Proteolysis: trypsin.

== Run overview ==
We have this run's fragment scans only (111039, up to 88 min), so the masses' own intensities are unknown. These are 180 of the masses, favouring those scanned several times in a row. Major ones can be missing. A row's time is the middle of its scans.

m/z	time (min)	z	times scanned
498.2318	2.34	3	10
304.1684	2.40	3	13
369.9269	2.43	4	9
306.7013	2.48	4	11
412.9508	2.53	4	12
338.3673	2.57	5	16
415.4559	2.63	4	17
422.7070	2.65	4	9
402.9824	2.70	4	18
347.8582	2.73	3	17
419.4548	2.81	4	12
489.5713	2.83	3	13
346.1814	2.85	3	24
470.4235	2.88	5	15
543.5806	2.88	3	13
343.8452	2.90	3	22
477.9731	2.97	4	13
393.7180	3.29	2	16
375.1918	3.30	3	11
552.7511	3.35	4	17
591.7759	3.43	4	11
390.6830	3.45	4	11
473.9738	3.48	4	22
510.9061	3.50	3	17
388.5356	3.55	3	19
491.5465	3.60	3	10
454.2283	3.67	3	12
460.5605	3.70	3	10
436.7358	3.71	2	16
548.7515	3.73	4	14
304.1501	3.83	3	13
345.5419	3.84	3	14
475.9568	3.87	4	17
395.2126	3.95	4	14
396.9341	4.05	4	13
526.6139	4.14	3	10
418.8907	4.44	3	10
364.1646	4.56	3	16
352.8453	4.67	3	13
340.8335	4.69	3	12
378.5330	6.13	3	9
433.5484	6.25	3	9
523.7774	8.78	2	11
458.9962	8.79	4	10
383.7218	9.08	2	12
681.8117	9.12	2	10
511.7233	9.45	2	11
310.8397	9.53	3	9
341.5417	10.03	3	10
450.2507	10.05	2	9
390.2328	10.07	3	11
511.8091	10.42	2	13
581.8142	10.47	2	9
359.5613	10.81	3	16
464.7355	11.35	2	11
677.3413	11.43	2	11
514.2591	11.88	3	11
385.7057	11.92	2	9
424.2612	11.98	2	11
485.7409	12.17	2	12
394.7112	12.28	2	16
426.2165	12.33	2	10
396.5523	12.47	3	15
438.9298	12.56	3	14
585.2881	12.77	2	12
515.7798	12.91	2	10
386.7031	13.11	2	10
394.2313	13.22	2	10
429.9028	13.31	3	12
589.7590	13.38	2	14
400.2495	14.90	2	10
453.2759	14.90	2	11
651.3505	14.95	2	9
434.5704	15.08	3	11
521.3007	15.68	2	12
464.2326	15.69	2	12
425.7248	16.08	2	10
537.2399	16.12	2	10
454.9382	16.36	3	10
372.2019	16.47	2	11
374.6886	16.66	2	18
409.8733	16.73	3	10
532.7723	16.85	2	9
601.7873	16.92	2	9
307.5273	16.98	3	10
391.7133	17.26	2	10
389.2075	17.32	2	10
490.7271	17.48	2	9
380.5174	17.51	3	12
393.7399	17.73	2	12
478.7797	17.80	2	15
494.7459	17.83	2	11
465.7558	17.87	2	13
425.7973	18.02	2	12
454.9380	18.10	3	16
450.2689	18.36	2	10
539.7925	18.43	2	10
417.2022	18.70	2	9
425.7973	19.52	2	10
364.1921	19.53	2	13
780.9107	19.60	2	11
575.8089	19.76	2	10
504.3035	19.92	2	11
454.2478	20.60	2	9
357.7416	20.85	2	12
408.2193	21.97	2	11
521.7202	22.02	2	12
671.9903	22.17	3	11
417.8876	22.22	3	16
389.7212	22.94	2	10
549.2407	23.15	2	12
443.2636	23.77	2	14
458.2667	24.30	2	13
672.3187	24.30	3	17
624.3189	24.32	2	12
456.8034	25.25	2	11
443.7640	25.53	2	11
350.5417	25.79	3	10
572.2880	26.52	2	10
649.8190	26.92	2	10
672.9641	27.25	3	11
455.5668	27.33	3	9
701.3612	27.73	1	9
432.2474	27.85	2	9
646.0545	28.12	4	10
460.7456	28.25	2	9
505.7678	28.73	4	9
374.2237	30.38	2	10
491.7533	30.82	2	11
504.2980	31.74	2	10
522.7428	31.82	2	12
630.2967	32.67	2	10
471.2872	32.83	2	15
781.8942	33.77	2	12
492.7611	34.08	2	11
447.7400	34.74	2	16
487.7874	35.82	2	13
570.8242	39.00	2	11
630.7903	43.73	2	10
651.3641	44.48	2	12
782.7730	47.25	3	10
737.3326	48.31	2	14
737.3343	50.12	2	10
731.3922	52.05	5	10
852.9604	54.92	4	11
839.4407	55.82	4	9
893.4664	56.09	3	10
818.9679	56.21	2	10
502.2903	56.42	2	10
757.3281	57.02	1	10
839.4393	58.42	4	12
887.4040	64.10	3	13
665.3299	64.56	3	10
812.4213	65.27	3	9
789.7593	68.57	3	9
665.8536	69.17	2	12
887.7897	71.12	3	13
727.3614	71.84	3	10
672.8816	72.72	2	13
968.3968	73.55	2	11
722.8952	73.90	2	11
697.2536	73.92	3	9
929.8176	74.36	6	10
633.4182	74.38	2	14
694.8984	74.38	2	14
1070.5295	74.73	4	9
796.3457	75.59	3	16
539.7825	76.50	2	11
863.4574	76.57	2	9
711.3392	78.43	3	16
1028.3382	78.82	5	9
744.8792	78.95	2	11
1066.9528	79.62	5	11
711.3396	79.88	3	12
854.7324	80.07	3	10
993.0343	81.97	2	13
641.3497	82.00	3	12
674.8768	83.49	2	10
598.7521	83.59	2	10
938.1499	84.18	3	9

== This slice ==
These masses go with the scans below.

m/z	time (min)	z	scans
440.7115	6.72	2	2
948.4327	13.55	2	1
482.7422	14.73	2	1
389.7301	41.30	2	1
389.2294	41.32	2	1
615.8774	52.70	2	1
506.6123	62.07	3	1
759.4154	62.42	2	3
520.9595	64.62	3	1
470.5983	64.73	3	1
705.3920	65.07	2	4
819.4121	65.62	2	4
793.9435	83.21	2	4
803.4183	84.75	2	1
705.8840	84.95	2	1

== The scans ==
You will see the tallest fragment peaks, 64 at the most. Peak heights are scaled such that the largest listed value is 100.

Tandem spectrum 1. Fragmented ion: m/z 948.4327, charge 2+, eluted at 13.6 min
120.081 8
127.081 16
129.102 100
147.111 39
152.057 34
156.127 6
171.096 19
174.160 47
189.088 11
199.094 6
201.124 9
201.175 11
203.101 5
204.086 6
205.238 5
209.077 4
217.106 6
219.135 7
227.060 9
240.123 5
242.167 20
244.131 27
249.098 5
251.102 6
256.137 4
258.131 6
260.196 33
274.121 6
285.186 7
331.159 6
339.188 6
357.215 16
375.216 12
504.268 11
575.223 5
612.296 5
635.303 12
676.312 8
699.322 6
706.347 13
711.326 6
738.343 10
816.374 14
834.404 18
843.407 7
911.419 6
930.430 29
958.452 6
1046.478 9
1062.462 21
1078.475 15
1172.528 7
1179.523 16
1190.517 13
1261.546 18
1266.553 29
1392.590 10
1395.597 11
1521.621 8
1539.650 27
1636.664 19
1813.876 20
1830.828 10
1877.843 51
Suggested sequence: KIM[Oxidation]ENNEPAM[Oxidation]AMEDLK
Certainty: 90%
Not ruled out: none
Peak assignments:
120.081 8 ?
127.081 16 ?
129.102 100 y1-H2O
147.111 39 y1
152.057 34 ?
156.127 6 ?
171.096 19 ?
174.160 47 ?
189.088 11 ?
199.094 6 ?
201.124 9 ?
201.175 11 ?
203.101 5 ?
204.086 6 ?
205.238 5 ?
209.077 4 ?
217.106 6 ?
219.135 7 ?
227.060 9 ?
240.123 5 ?
242.167 20 ?
244.131 27 ?
249.098 5 ?
251.102 6 ?
256.137 4 ?
258.131 6 ?
260.196 33 y2
274.121 6 ?
285.186 7 ?
331.159 6 ?
339.188 6 ?
357.215 16 y3-H2O
375.216 12 ?
504.268 11 y4
575.223 5 ?
612.296 5 ?
635.303 12 y5
676.312 8 ?
699.322 6 ?
706.347 13 y6
711.326 6 ?
738.343 10 ?
816.374 14 ?
834.404 18 ?
843.407 7 ?
911.419 6 ?
930.430 29 ?
958.452 6 ?
1046.478 9 ?
1062.462 21 ?
1078.475 15 ?
1172.528 7 b10-H2O
1179.523 16 ?
1190.517 13 b10
1261.546 18 b11
1266.553 29 ?
1392.590 10 b12
1395.597 11 ?
1521.621 8 b13
1539.650 27 ?
1636.664 19 b14
1813.876 20 ?
1830.828 10 ?
1877.843 51 ?

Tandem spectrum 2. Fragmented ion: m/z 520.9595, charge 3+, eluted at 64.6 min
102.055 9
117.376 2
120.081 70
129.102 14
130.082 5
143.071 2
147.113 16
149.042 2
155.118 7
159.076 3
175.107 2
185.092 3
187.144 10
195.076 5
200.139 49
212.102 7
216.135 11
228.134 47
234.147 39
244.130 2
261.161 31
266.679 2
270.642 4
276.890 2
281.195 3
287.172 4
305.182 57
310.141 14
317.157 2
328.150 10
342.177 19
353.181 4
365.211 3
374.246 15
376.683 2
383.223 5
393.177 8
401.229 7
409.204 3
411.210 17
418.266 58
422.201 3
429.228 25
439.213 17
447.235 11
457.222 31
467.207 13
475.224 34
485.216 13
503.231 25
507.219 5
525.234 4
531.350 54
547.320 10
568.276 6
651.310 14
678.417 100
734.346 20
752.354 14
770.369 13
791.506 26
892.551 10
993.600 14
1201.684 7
Suggested sequence: NLNPETTLFLIASK
Certainty: 99%
Not ruled out: none
Peak assignments:
102.055 9 imm E
117.376 2 ?
120.081 70 imm F
129.102 14 y1-H2O
130.082 5 ?
143.071 2 ?
147.113 16 y1
149.042 2 ?
155.118 7 ?
159.076 3 internal-AS
175.107 2 ?
185.092 3 ?
187.144 10 ?
195.076 5 ?
200.139 49 a2
212.102 7 internal-NP
216.135 11 y2-H2O
228.134 47 b2
234.147 39 y2
244.130 2 ?
261.161 31 internal-LF
266.679 2 ?
270.642 4 ?
276.890 2 ?
281.195 3 ?
287.172 4 y3-H2O
305.182 57 y3
310.141 14 internal-PET-H2O
317.157 2 ?
328.150 10 internal-PET
342.177 19 b3
353.181 4 ?
365.211 3 ?
374.246 15 internal-LFL
376.683 2 ?
383.223 5 ?
393.177 8 ?
401.229 7 ?
409.204 3 ?
411.210 17 ?
418.266 58 y4
422.201 3 b4-NH3
429.228 25 ?
439.213 17 ?
447.235 11 ?
457.222 31 ?
467.207 13 ?
475.224 34 ?
485.216 13 ?
503.231 25 ?
507.219 5 ?
525.234 4 ?
531.350 54 y5
547.320 10 ?
568.276 6 b5
651.310 14 b6-H2O
678.417 100 y6
734.346 20 ?
752.354 14 b7-H2O
770.369 13 b7
791.506 26 y7
892.551 10 y8
993.600 14 y9
1201.684 7 y11-H2O

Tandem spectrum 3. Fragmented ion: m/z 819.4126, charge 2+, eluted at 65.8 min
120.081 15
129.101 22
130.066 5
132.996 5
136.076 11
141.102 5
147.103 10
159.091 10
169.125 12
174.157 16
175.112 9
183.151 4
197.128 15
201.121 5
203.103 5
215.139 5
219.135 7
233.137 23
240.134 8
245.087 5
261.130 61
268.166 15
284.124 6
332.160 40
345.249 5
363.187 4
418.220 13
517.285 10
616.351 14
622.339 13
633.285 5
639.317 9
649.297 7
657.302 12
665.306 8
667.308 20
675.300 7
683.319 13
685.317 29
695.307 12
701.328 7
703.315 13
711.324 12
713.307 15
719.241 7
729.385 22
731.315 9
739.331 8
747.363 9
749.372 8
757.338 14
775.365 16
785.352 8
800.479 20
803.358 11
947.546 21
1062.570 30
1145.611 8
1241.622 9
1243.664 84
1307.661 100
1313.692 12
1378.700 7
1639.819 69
Suggested sequence: M[Oxidation]LAPM[Oxidation]DFAIVVGWR
Certainty: 99%
Not ruled out: none
Peak assignments:
120.081 15 imm F
129.101 22 ?
130.066 5 ?
132.996 5 ?
136.076 11 ?
141.102 5 ?
147.103 10 ?
159.091 10 imm W
169.125 12 ?
174.157 16 ?
175.112 9 ?
183.151 4 ?
197.128 15 b2-CH4SO
201.121 5 ?
203.103 5 ?
215.139 5 ?
219.135 7 ?
233.137 23 ?
240.134 8 ?
245.087 5 ?
261.130 61 b2
268.166 15 b3-CH4SO
284.124 6 ?
332.160 40 b3
345.249 5 ?
363.187 4 ?
418.220 13 y3
517.285 10 y4
616.351 14 y5
622.339 13 ?
633.285 5 ?
639.317 9 ?
649.297 7 ?
657.302 12 ?
665.306 8 ?
667.308 20 ?
675.300 7 ?
683.319 13 ?
685.317 29 ?
695.307 12 ?
701.328 7 ?
703.315 13 ?
711.324 12 ?
713.307 15 ?
719.241 7 ?
729.385 22 ?
731.315 9 ?
739.331 8 ?
747.363 9 ?
749.372 8 ?
757.338 14 ?
775.365 16 ?
785.352 8 ?
800.479 20 y7
803.358 11 ?
947.546 21 y8
1062.570 30 y9
1145.611 8 y10-CH4SO
1241.622 9 ?
1243.664 84 ?
1307.661 100 ?
1313.692 12 y12-CH4SO
1378.700 7 ?
1639.819 69 ?

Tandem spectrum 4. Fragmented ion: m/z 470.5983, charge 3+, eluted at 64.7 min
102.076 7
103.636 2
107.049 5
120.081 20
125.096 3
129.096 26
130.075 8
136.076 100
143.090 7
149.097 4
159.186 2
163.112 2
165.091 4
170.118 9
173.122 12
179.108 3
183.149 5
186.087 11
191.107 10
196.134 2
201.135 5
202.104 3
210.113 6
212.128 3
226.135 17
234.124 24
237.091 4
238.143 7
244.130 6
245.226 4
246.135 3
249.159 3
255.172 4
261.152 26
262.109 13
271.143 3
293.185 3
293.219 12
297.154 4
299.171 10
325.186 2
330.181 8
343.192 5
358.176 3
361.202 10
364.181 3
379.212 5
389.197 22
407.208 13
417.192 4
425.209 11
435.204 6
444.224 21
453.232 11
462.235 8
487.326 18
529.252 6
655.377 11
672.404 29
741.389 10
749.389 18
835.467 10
Suggested sequence: NFLSLYGQLLNK
Certainty: 90%
Not ruled out: none
Peak assignments:
102.076 7 ?
103.636 2 ?
107.049 5 ?
120.081 20 imm F
125.096 3 ?
129.096 26 ?
130.075 8 ?
136.076 100 imm Y
143.090 7 ?
149.097 4 ?
159.186 2 ?
163.112 2 ?
165.091 4 ?
170.118 9 ?
173.122 12 ?
179.108 3 y3-NH3++
183.149 5 ?
186.087 11 internal-GQ
191.107 10 ?
196.134 2 ?
201.135 5 ?
202.104 3 ?
210.113 6 ?
212.128 3 ?
226.135 17 ?
234.124 24 a2
237.091 4 ?
238.143 7 ?
244.130 6 y2-NH3
245.226 4 ?
246.135 3 ?
249.159 3 ?
255.172 4 ?
261.152 26 ?
262.109 13 ?
271.143 3 ?
293.185 3 ?
293.219 12 ?
297.154 4 ?
299.171 10 internal-GQL
325.186 2 ?
330.181 8 ?
343.192 5 ?
358.176 3 b3-NH3
361.202 10 ?
364.181 3 ?
379.212 5 ?
389.197 22 ?
407.208 13 ?
417.192 4 ?
425.209 11 ?
435.204 6 ?
444.224 21 b4-H2O
453.232 11 ?
462.235 8 b4
487.326 18 y4
529.252 6 ?
655.377 11 y6-NH3
672.404 29 y6
741.389 10 ?
749.389 18 ?
835.467 10 y7

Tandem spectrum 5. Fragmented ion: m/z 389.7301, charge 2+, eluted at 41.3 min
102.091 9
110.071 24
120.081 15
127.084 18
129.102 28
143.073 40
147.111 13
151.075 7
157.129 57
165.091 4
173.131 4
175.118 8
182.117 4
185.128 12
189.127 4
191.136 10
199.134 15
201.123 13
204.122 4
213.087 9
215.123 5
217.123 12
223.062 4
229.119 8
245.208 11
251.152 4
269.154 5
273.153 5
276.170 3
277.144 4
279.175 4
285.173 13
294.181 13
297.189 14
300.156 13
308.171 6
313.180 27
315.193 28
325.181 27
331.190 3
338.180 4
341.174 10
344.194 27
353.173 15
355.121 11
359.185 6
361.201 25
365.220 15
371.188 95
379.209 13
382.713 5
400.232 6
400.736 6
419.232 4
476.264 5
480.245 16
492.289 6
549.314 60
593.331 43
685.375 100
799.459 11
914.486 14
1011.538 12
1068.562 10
Suggested sequence: ALLDAFK selected as M+1
Certainty: 85%
Not ruled out: none
Peak assignments:
102.091 9 ?
110.071 24 ?
120.081 15 imm F
127.084 18 ?
129.102 28 y1-H2O
143.073 40 ?
147.111 13 y1
151.075 7 ?
157.129 57 ?
165.091 4 ?
173.131 4 ?
175.118 8 ?
182.117 4 ?
185.128 12 b2
189.127 4 ?
191.136 10 ?
199.134 15 ?
201.123 13 ?
204.122 4 ?
213.087 9 ?
215.123 5 ?
217.123 12 ?
223.062 4 ?
229.119 8 ?
245.208 11 ?
251.152 4 ?
269.154 5 ?
273.153 5 ?
276.170 3 y2-H2O
277.144 4 ?
279.175 4 ?
285.173 13 ?
294.181 13 y2
297.189 14 ?
300.156 13 ?
308.171 6 ?
313.180 27 ?
315.193 28 ?
325.181 27 ?
331.190 3 ?
338.180 4 ?
341.174 10 ?
344.194 27 ?
353.173 15 ?
355.121 11 ?
359.185 6 ?
361.201 25 ?
365.220 15 y3
371.188 95 ?
379.209 13 ?
382.713 5 ?
400.232 6 ?
400.736 6 ?
419.232 4 ?
476.264 5 ?
480.245 16 y4
492.289 6 ?
549.314 60 ?
593.331 43 y5
685.375 100 ?
799.459 11 ?
914.486 14 ?
1011.538 12 ?
1068.562 10 ?

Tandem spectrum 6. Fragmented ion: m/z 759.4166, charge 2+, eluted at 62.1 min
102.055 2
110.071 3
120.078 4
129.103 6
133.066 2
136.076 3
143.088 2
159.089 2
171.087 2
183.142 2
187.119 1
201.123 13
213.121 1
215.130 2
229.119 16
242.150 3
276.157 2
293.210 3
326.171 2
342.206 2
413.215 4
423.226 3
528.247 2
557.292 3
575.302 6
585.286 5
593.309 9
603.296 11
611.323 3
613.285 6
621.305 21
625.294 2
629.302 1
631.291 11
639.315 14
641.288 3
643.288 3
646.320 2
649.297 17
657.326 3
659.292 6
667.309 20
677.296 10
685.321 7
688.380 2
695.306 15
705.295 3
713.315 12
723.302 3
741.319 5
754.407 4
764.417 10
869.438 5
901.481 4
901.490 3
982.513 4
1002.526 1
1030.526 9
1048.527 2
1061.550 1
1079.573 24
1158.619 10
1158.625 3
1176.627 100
Suggested sequence: DLIPPLDILDHEK
Certainty: 99%
Not ruled out: none
Peak assignments:
102.055 2 imm E
110.071 3 imm H
120.078 4 ?
129.103 6 y1-H2O
133.066 2 ?
136.076 3 ?
143.088 2 ?
159.089 2 ?
171.087 2 ?
183.142 2 ?
187.119 1 ?
201.123 13 a2
213.121 1 ?
215.130 2 ?
229.119 16 b2
242.150 3 ?
276.157 2 y2
293.210 3 ?
326.171 2 internal-PLD
342.206 2 b3
413.215 4 y3
423.226 3 internal-PPLD
528.247 2 y4
557.292 3 ?
575.302 6 ?
585.286 5 ?
593.309 9 ?
603.296 11 ?
611.323 3 ?
613.285 6 ?
621.305 21 ?
625.294 2 ?
629.302 1 ?
631.291 11 ?
639.315 14 ?
641.288 3 ?
643.288 3 ?
646.320 2 ?
649.297 17 ?
657.326 3 ?
659.292 6 ?
667.309 20 ?
677.296 10 ?
685.321 7 ?
688.380 2 ?
695.306 15 ?
705.295 3 ?
713.315 12 ?
723.302 3 ?
741.319 5 ?
754.407 4 y6
764.417 10 b7
869.438 5 y7
901.481 4 ?
901.490 3 ?
982.513 4 y8
1002.526 1 ?
1030.526 9 ?
1048.527 2 ?
1061.550 1 y9-H2O
1079.573 24 y9
1158.619 10 y10-H2O
1158.625 3 ?
1176.627 100 y10

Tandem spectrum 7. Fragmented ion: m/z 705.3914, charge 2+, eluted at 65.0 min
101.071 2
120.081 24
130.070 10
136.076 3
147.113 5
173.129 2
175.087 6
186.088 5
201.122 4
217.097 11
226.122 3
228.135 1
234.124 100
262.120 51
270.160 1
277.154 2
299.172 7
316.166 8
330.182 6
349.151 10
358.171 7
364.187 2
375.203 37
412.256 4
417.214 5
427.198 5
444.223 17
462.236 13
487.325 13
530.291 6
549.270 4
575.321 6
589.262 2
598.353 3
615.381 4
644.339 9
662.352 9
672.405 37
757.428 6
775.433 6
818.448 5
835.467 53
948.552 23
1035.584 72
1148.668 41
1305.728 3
Same neutral mass as scan 4, in a different charge state and at about the same time. Recurring here: that scan's b4, y4, y6 and y7.
Suggested sequence: NFLSLYGQLLNK
Certainty: 99%
Not ruled out: none
Peak assignments:
101.071 2 imm Q
120.081 24 imm F
130.070 10 ?
136.076 3 imm Y
147.113 5 y1
173.129 2 internal-LS-CO
175.087 6 ?
186.088 5 internal-GQ
201.122 4 internal-LS
217.097 11 ?
226.122 3 ?
228.135 1 internal-LN
234.124 100 a2
262.120 51 b2
270.160 1 ?
277.154 2 internal-LY
299.172 7 internal-GQL
316.166 8 ?
330.182 6 ?
349.151 10 internal-YGQ
358.171 7 ?
364.187 2 internal-SLY
375.203 37 b3
412.256 4 internal-GQLL
417.214 5 ?
427.198 5 ?
444.223 17 b4-H2O
462.236 13 b4
487.325 13 y4
530.291 6 ?
549.270 4 ?
575.321 6 b5
589.262 2 ?
598.353 3 y5-NH3
615.381 4 y5
644.339 9 ?
662.352 9 ?
672.405 37 y6
757.428 6 ?
775.433 6 ?
818.448 5 y7-NH3
835.467 53 y7
948.552 23 y8
1035.584 72 y9
1148.668 41 y10
1305.728 3 ?

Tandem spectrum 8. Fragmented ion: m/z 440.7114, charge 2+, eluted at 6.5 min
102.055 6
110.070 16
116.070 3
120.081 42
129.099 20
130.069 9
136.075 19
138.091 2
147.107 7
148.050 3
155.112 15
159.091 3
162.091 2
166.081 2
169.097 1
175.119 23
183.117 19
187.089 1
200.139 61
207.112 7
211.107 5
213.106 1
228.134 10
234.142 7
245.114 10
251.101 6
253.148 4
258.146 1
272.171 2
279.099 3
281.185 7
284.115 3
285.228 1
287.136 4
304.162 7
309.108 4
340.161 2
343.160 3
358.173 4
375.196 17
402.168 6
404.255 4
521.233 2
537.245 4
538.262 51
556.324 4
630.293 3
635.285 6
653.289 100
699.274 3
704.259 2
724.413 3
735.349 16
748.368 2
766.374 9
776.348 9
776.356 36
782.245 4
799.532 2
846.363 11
Suggested sequence: NLDYAER
Certainty: 99%
Not ruled out: none
Peak assignments:
102.055 6 imm E
110.070 16 ?
116.070 3 ?
120.081 42 ?
129.099 20 ?
130.069 9 ?
136.075 19 imm Y
138.091 2 ?
147.107 7 ?
148.050 3 ?
155.112 15 ?
159.091 3 ?
162.091 2 ?
166.081 2 ?
169.097 1 ?
175.119 23 y1
183.117 19 ?
187.089 1 ?
200.139 61 a2
207.112 7 ?
211.107 5 b2-NH3
213.106 1 ?
228.134 10 b2
234.142 7 ?
245.114 10 ?
251.101 6 internal-DY-CO
253.148 4 ?
258.146 1 ?
272.171 2 ?
279.099 3 internal-DY
281.185 7 ?
284.115 3 ?
285.228 1 ?
287.136 4 y2-NH3
304.162 7 y2
309.108 4 ?
340.161 2 ?
343.160 3 b3
358.173 4 y3-NH3
375.196 17 y3
402.168 6 ?
404.255 4 ?
521.233 2 y4-NH3
537.245 4 ?
538.262 51 y4
556.324 4 ?
630.293 3 ?
635.285 6 y5-H2O
653.289 100 y5
699.274 3 ?
704.259 2 ?
724.413 3 ?
735.349 16 ?
748.368 2 y6-H2O
766.374 9 y6
776.348 9 ?
776.356 36 ?
782.245 4 ?
799.532 2 ?
846.363 11 ?

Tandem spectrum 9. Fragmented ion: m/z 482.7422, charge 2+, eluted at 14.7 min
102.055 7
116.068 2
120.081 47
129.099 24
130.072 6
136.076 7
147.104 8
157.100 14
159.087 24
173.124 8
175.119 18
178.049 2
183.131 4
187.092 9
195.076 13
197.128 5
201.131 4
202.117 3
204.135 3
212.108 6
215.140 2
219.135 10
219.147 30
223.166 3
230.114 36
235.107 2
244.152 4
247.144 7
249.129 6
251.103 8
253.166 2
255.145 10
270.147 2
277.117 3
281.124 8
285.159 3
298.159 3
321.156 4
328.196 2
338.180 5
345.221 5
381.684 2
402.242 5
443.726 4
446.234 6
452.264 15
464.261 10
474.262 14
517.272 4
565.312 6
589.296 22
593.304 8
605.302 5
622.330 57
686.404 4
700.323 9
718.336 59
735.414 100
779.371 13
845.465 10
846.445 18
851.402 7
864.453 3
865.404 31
Suggested sequence: VFEDEIGR
Certainty: 99%
Not ruled out: none
Peak assignments:
102.055 7 imm E
116.068 2 ?
120.081 47 imm F
129.099 24 ?
130.072 6 ?
136.076 7 ?
147.104 8 ?
157.100 14 ?
159.087 24 ?
173.124 8 ?
175.119 18 y1
178.049 2 ?
183.131 4 ?
187.092 9 ?
195.076 13 ?
197.128 5 ?
201.131 4 ?
202.117 3 ?
204.135 3 ?
212.108 6 ?
215.140 2 ?
219.135 10 ?
219.147 30 a2
223.166 3 ?
230.114 36 ?
235.107 2 ?
244.152 4 ?
247.144 7 b2
249.129 6 ?
251.103 8 ?
253.166 2 ?
255.145 10 ?
270.147 2 ?
277.117 3 ?
281.124 8 ?
285.159 3 ?
298.159 3 ?
321.156 4 ?
328.196 2 y3-NH3
338.180 5 ?
345.221 5 y3
381.684 2 ?
402.242 5 ?
443.726 4 ?
446.234 6 ?
452.264 15 ?
464.261 10 ?
474.262 14 y4
517.272 4 ?
565.312 6 ?
589.296 22 y5
593.304 8 ?
605.302 5 ?
622.330 57 ?
686.404 4 ?
700.323 9 y6-H2O
718.336 59 y6
735.414 100 ?
779.371 13 ?
845.465 10 ?
846.445 18 ?
851.402 7 ?
864.453 3 ?
865.404 31 y7

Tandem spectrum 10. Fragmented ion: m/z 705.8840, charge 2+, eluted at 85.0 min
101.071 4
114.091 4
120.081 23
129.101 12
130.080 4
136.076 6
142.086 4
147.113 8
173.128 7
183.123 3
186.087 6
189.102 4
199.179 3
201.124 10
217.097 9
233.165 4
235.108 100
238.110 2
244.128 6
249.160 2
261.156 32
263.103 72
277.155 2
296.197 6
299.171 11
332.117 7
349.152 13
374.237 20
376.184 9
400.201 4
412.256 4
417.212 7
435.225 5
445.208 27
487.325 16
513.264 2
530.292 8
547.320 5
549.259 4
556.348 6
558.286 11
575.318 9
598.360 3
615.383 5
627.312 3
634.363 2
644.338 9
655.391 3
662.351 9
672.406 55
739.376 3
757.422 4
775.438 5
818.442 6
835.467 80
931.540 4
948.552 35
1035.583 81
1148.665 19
Compared with scan 4, this peptide measures about 0.98 Da heavier. Shared peaks include that scan's y4, y6 and y7.
Suggested sequence: N[Deamidated]FLSLYGQLLNK
Certainty: 98%
Not ruled out: none
Peak assignments:
101.071 4 imm Q
114.091 4 ?
120.081 23 imm F
129.101 12 y1-H2O
130.080 4 ?
136.076 6 imm Y
142.086 4 ?
147.113 8 y1
173.128 7 internal-LS-CO
183.123 3 ?
186.087 6 internal-GQ
189.102 4 ?
199.179 3 ?
201.124 10 internal-LS
217.097 9 ?
233.165 4 ?
235.108 100 a2
238.110 2 ?
244.128 6 y2-NH3
249.160 2 internal-LY-CO
261.156 32 y2
263.103 72 b2
277.155 2 internal-LY
296.197 6 ?
299.171 11 internal-GQL
332.117 7 ?
349.152 13 internal-YGQ
374.237 20 y3
376.184 9 b3
400.201 4 ?
412.256 4 internal-GQLL
417.212 7 ?
435.225 5 ?
445.208 27 b4-H2O
487.325 16 y4
513.264 2 ?
530.292 8 ?
547.320 5 ?
549.259 4 ?
556.348 6 ?
558.286 11 b5-H2O
575.318 9 ?
598.360 3 y5-NH3
615.383 5 y5
627.312 3 ?
634.363 2 ?
644.338 9 ?
655.391 3 ?
662.351 9 ?
672.406 55 y6
739.376 3 b6
757.422 4 ?
775.438 5 ?
818.442 6 y7-NH3
835.467 80 y7
931.540 4 ?
948.552 35 y8
1035.583 81 y9
1148.665 19 y10

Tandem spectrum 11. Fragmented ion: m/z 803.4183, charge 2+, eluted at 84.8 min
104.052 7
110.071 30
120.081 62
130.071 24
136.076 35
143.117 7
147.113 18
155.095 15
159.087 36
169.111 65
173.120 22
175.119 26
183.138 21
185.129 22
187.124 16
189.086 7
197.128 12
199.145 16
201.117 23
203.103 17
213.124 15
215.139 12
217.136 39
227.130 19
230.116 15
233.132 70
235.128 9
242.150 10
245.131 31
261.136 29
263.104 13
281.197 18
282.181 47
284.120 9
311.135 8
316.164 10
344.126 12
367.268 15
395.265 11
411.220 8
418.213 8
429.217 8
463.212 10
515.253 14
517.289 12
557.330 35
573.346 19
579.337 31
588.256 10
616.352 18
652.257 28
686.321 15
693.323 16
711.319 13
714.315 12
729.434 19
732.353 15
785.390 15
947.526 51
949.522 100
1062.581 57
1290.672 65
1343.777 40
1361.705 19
Relative to scan 3, this peptide measures about 31.99 Da lighter. Recurring here: that scan's y3, y4, y5 and y9.
Suggested sequence: MLAPMDFAIVVGWR
Certainty: 99%
Not ruled out: none
Peak assignments:
104.052 7 imm M
110.071 30 ?
120.081 62 imm F
130.071 24 ?
136.076 35 ?
143.117 7 ?
147.113 18 ?
155.095 15 ?
159.087 36 ?
169.111 65 ?
173.120 22 ?
175.119 26 y1
183.138 21 ?
185.129 22 ?
187.124 16 ?
189.086 7 ?
197.128 12 ?
199.145 16 ?
201.117 23 ?
203.103 17 ?
213.124 15 ?
215.139 12 ?
217.136 39 a2
227.130 19 ?
230.116 15 ?
233.132 70 ?
235.128 9 ?
242.150 10 ?
245.131 31 b2
261.136 29 ?
263.104 13 ?
281.197 18 ?
282.181 47 internal-LAP
284.120 9 ?
311.135 8 ?
316.164 10 b3
344.126 12 internal-PMD
367.268 15 ?
395.265 11 ?
411.220 8 ?
418.213 8 y3
429.217 8 ?
463.212 10 ?
515.253 14 ?
517.289 12 y4
557.330 35 ?
573.346 19 ?
579.337 31 ?
588.256 10 ?
616.352 18 y5
652.257 28 ?
686.321 15 ?
693.323 16 ?
711.319 13 ?
714.315 12 ?
729.434 19 y6
732.353 15 ?
785.390 15 ?
947.526 51 ?
949.522 100 ?
1062.581 57 y9
1290.672 65 y11
1343.777 40 ?
1361.705 19 y12

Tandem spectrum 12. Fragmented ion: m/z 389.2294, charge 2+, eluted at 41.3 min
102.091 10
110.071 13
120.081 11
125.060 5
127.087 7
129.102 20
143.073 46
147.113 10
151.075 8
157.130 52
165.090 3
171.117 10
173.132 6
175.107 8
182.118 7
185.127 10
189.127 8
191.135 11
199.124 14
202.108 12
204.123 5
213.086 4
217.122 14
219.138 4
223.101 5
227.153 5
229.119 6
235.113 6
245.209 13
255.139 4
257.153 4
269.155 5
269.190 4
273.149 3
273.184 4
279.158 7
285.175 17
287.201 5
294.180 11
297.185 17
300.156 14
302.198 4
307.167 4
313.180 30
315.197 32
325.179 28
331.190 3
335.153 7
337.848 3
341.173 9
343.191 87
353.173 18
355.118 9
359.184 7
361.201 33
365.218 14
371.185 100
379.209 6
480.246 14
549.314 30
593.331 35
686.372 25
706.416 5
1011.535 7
Suggested sequence: ALLDAFK
Certainty: 90%
Not ruled out: none
Peak assignments:
102.091 10 ?
110.071 13 ?
120.081 11 imm F
125.060 5 ?
127.087 7 ?
129.102 20 y1-H2O
143.073 46 ?
147.113 10 y1
151.075 8 ?
157.130 52 ?
165.090 3 ?
171.117 10 ?
173.132 6 ?
175.107 8 ?
182.118 7 ?
185.127 10 b2
189.127 8 ?
191.135 11 ?
199.124 14 ?
202.108 12 ?
204.123 5 ?
213.086 4 ?
217.122 14 ?
219.138 4 ?
223.101 5 ?
227.153 5 ?
229.119 6 ?
235.113 6 ?
245.209 13 ?
255.139 4 ?
257.153 4 ?
269.155 5 ?
269.190 4 ?
273.149 3 ?
273.184 4 ?
279.158 7 ?
285.175 17 ?
287.201 5 ?
294.180 11 y2
297.185 17 ?
300.156 14 ?
302.198 4 ?
307.167 4 ?
313.180 30 ?
315.197 32 ?
325.179 28 ?
331.190 3 ?
335.153 7 ?
337.848 3 ?
341.173 9 ?
343.191 87 ?
353.173 18 ?
355.118 9 ?
359.184 7 ?
361.201 33 ?
365.218 14 y3
371.185 100 ?
379.209 6 ?
480.246 14 y4
549.314 30 ?
593.331 35 y5
686.372 25 ?
706.416 5 y6
1011.535 7 ?

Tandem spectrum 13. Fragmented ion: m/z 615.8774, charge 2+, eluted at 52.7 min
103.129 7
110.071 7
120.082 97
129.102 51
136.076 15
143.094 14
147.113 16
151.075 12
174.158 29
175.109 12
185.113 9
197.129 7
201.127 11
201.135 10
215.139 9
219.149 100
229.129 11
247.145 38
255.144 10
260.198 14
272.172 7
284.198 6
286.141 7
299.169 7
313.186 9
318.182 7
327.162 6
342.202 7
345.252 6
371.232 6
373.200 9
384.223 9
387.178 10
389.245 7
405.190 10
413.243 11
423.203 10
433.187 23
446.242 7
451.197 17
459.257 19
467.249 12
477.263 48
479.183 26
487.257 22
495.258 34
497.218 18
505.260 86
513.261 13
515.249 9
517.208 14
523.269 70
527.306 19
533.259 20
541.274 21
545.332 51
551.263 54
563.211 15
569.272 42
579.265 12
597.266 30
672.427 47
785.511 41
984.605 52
Suggested sequence: FVAQIAIVELK
Certainty: 99%
Not ruled out: none
Peak assignments:
103.129 7 ?
110.071 7 ?
120.082 97 imm F
129.102 51 y1-H2O
136.076 15 ?
143.094 14 ?
147.113 16 y1
151.075 12 ?
174.158 29 ?
175.109 12 ?
185.113 9 ?
197.129 7 ?
201.127 11 ?
201.135 10 ?
215.139 9 ?
219.149 100 a2
229.129 11 b2-H2O
247.145 38 b2
255.144 10 ?
260.198 14 y2
272.172 7 ?
284.198 6 internal-AIV
286.141 7 ?
299.169 7 ?
313.186 9 internal-AQI
318.182 7 b3
327.162 6 ?
342.202 7 internal-IVE
345.252 6 ?
371.232 6 y3-H2O
373.200 9 ?
384.223 9 internal-AQIA
387.178 10 ?
389.245 7 y3
405.190 10 ?
413.243 11 internal-AIVE
423.203 10 ?
433.187 23 ?
446.242 7 b4
451.197 17 ?
459.257 19 ?
467.249 12 ?
477.263 48 ?
479.183 26 ?
487.257 22 ?
495.258 34 ?
497.218 18 ?
505.260 86 ?
513.261 13 ?
515.249 9 ?
517.208 14 ?
523.269 70 ?
527.306 19 ?
533.259 20 ?
541.274 21 ?
545.332 51 ?
551.263 54 ?
563.211 15 ?
569.272 42 ?
579.265 12 ?
597.266 30 ?
672.427 47 y6
785.511 41 y7
984.605 52 y9

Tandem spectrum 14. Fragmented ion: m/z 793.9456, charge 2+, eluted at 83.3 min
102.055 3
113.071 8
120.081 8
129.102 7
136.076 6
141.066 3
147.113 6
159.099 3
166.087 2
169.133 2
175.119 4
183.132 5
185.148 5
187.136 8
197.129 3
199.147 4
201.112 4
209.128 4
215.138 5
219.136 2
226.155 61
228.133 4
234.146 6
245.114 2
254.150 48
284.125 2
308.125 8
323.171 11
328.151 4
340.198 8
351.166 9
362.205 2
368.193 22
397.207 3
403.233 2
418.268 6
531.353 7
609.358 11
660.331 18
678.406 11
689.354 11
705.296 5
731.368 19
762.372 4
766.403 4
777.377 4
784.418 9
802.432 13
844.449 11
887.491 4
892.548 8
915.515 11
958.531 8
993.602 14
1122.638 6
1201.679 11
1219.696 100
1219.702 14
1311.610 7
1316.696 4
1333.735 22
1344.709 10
Compared with scan 2, this peptide measures about 26.02 Da heavier. The peaks in common include that scan's y1, y2, y4, y5, y8 and y9. Shifted by that mass: that scan's b2 to 254.150, b3 to 368.193.
Suggested sequence: [Delta:H(2)C(2)]-NLNPETTLFLIASK
Certainty: 80%
Not ruled out: none
Peak assignments:
102.055 3 imm E
113.071 8 a1
120.081 8 imm F
129.102 7 y1-H2O
136.076 6 ?
141.066 3 b1
147.113 6 y1
159.099 3 ?
166.087 2 ?
169.133 2 ?
175.119 4 ?
183.132 5 ?
185.148 5 ?
187.136 8 ?
197.129 3 internal-TL-H2O
199.147 4 ?
201.112 4 ?
209.128 4 ?
215.138 5 internal-TL
219.136 2 ?
226.155 61 a2
228.133 4 internal-LN
234.146 6 y2
245.114 2 ?
254.150 48 b2
284.125 2 ?
308.125 8 ?
323.171 11 ?
328.151 4 internal-PET
340.198 8 a3
351.166 9 b3-NH3
362.205 2 internal-TLF
368.193 22 b3
397.207 3 ?
403.233 2 ?
418.268 6 y4
531.353 7 y5
609.358 11 ?
660.331 18 ?
678.406 11 ?
689.354 11 internal-PETTLF
705.296 5 ?
731.368 19 ?
762.372 4 ?
766.403 4 ?
777.377 4 ?
784.418 9 ?
802.432 13 ?
844.449 11 ?
887.491 4 ?
892.548 8 y8
915.515 11 ?
958.531 8 ?
993.602 14 y9
1122.638 6 y10
1201.679 11 y11-H2O
1219.696 100 y11
1219.702 14 ?
1311.610 7 ?
1316.696 4 y12-NH3
1333.735 22 y12
1344.709 10 ?

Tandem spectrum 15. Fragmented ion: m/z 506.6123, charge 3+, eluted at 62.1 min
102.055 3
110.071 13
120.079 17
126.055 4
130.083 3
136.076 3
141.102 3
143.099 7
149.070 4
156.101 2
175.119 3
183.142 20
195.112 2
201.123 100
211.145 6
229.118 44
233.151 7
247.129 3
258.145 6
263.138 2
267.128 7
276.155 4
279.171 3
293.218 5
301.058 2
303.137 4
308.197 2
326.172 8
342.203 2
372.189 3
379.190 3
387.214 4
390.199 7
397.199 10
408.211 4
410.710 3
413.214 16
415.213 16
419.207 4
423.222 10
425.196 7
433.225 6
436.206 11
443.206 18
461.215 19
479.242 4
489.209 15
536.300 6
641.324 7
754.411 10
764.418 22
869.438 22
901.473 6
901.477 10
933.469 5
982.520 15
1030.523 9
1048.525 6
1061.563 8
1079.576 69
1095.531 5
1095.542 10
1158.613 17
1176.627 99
Same neutral mass as scan 6, at another charge and at about the same time. Recurring here: that scan's b7, y2, y3, y6, y7, y8, y9 and y10.
Suggested sequence: DLIPPLDILDHEK
Certainty: 99%
Not ruled out: none
Peak assignments:
102.055 3 imm E
110.071 13 imm H
120.079 17 ?
126.055 4 ?
130.083 3 ?
136.076 3 ?
141.102 3 ?
143.099 7 ?
149.070 4 ?
156.101 2 ?
175.119 3 ?
183.142 20 ?
195.112 2 internal-PP
201.123 100 a2
211.145 6 internal-IP
229.118 44 b2
233.151 7 ?
247.129 3 ?
258.145 6 y2-H2O
263.138 2 ?
267.128 7 ?
276.155 4 y2
279.171 3 ?
293.218 5 ?
301.058 2 ?
303.137 4 ?
308.197 2 internal-IPP
326.172 8 internal-PLD
342.203 2 b3
372.189 3 ?
379.190 3 ?
387.214 4 ?
390.199 7 ?
397.199 10 ?
408.211 4 ?
410.710 3 ?
413.214 16 y3
415.213 16 ?
419.207 4 ?
423.222 10 internal-PPLD
425.196 7 ?
433.225 6 ?
436.206 11 ?
443.206 18 ?
461.215 19 ?
479.242 4 ?
489.209 15 ?
536.300 6 ?
641.324 7 y5
754.411 10 y6
764.418 22 b7
869.438 22 y7
901.473 6 ?
901.477 10 ?
933.469 5 ?
982.520 15 y8
1030.523 9 ?
1048.525 6 ?
1061.563 8 y9-H2O
1079.576 69 y9
1095.531 5 ?
1095.542 10 ?
1158.613 17 y10-H2O
1176.627 99 y10

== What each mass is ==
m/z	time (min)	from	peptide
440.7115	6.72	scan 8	NLDYAER
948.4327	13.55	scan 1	KIM[Oxidation]ENNEPAM[Oxidation]AMEDLK
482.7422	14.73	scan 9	VFEDEIGR
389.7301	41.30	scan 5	ALLDAFK selected as M+1
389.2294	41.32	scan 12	ALLDAFK
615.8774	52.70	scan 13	FVAQIAIVELK
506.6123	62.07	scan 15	DLIPPLDILDHEK
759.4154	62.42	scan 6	DLIPPLDILDHEK
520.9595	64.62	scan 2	NLNPETTLFLIASK
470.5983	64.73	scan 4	NFLSLYGQLLNK
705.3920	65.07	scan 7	NFLSLYGQLLNK
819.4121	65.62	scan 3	M[Oxidation]LAPM[Oxidation]DFAIVVGWR
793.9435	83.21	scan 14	[Delta:H(2)C(2)]-NLNPETTLFLIASK (uncertain)
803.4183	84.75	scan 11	MLAPMDFAIVVGWR
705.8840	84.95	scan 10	N[Deamidated]FLSLYGQLLNK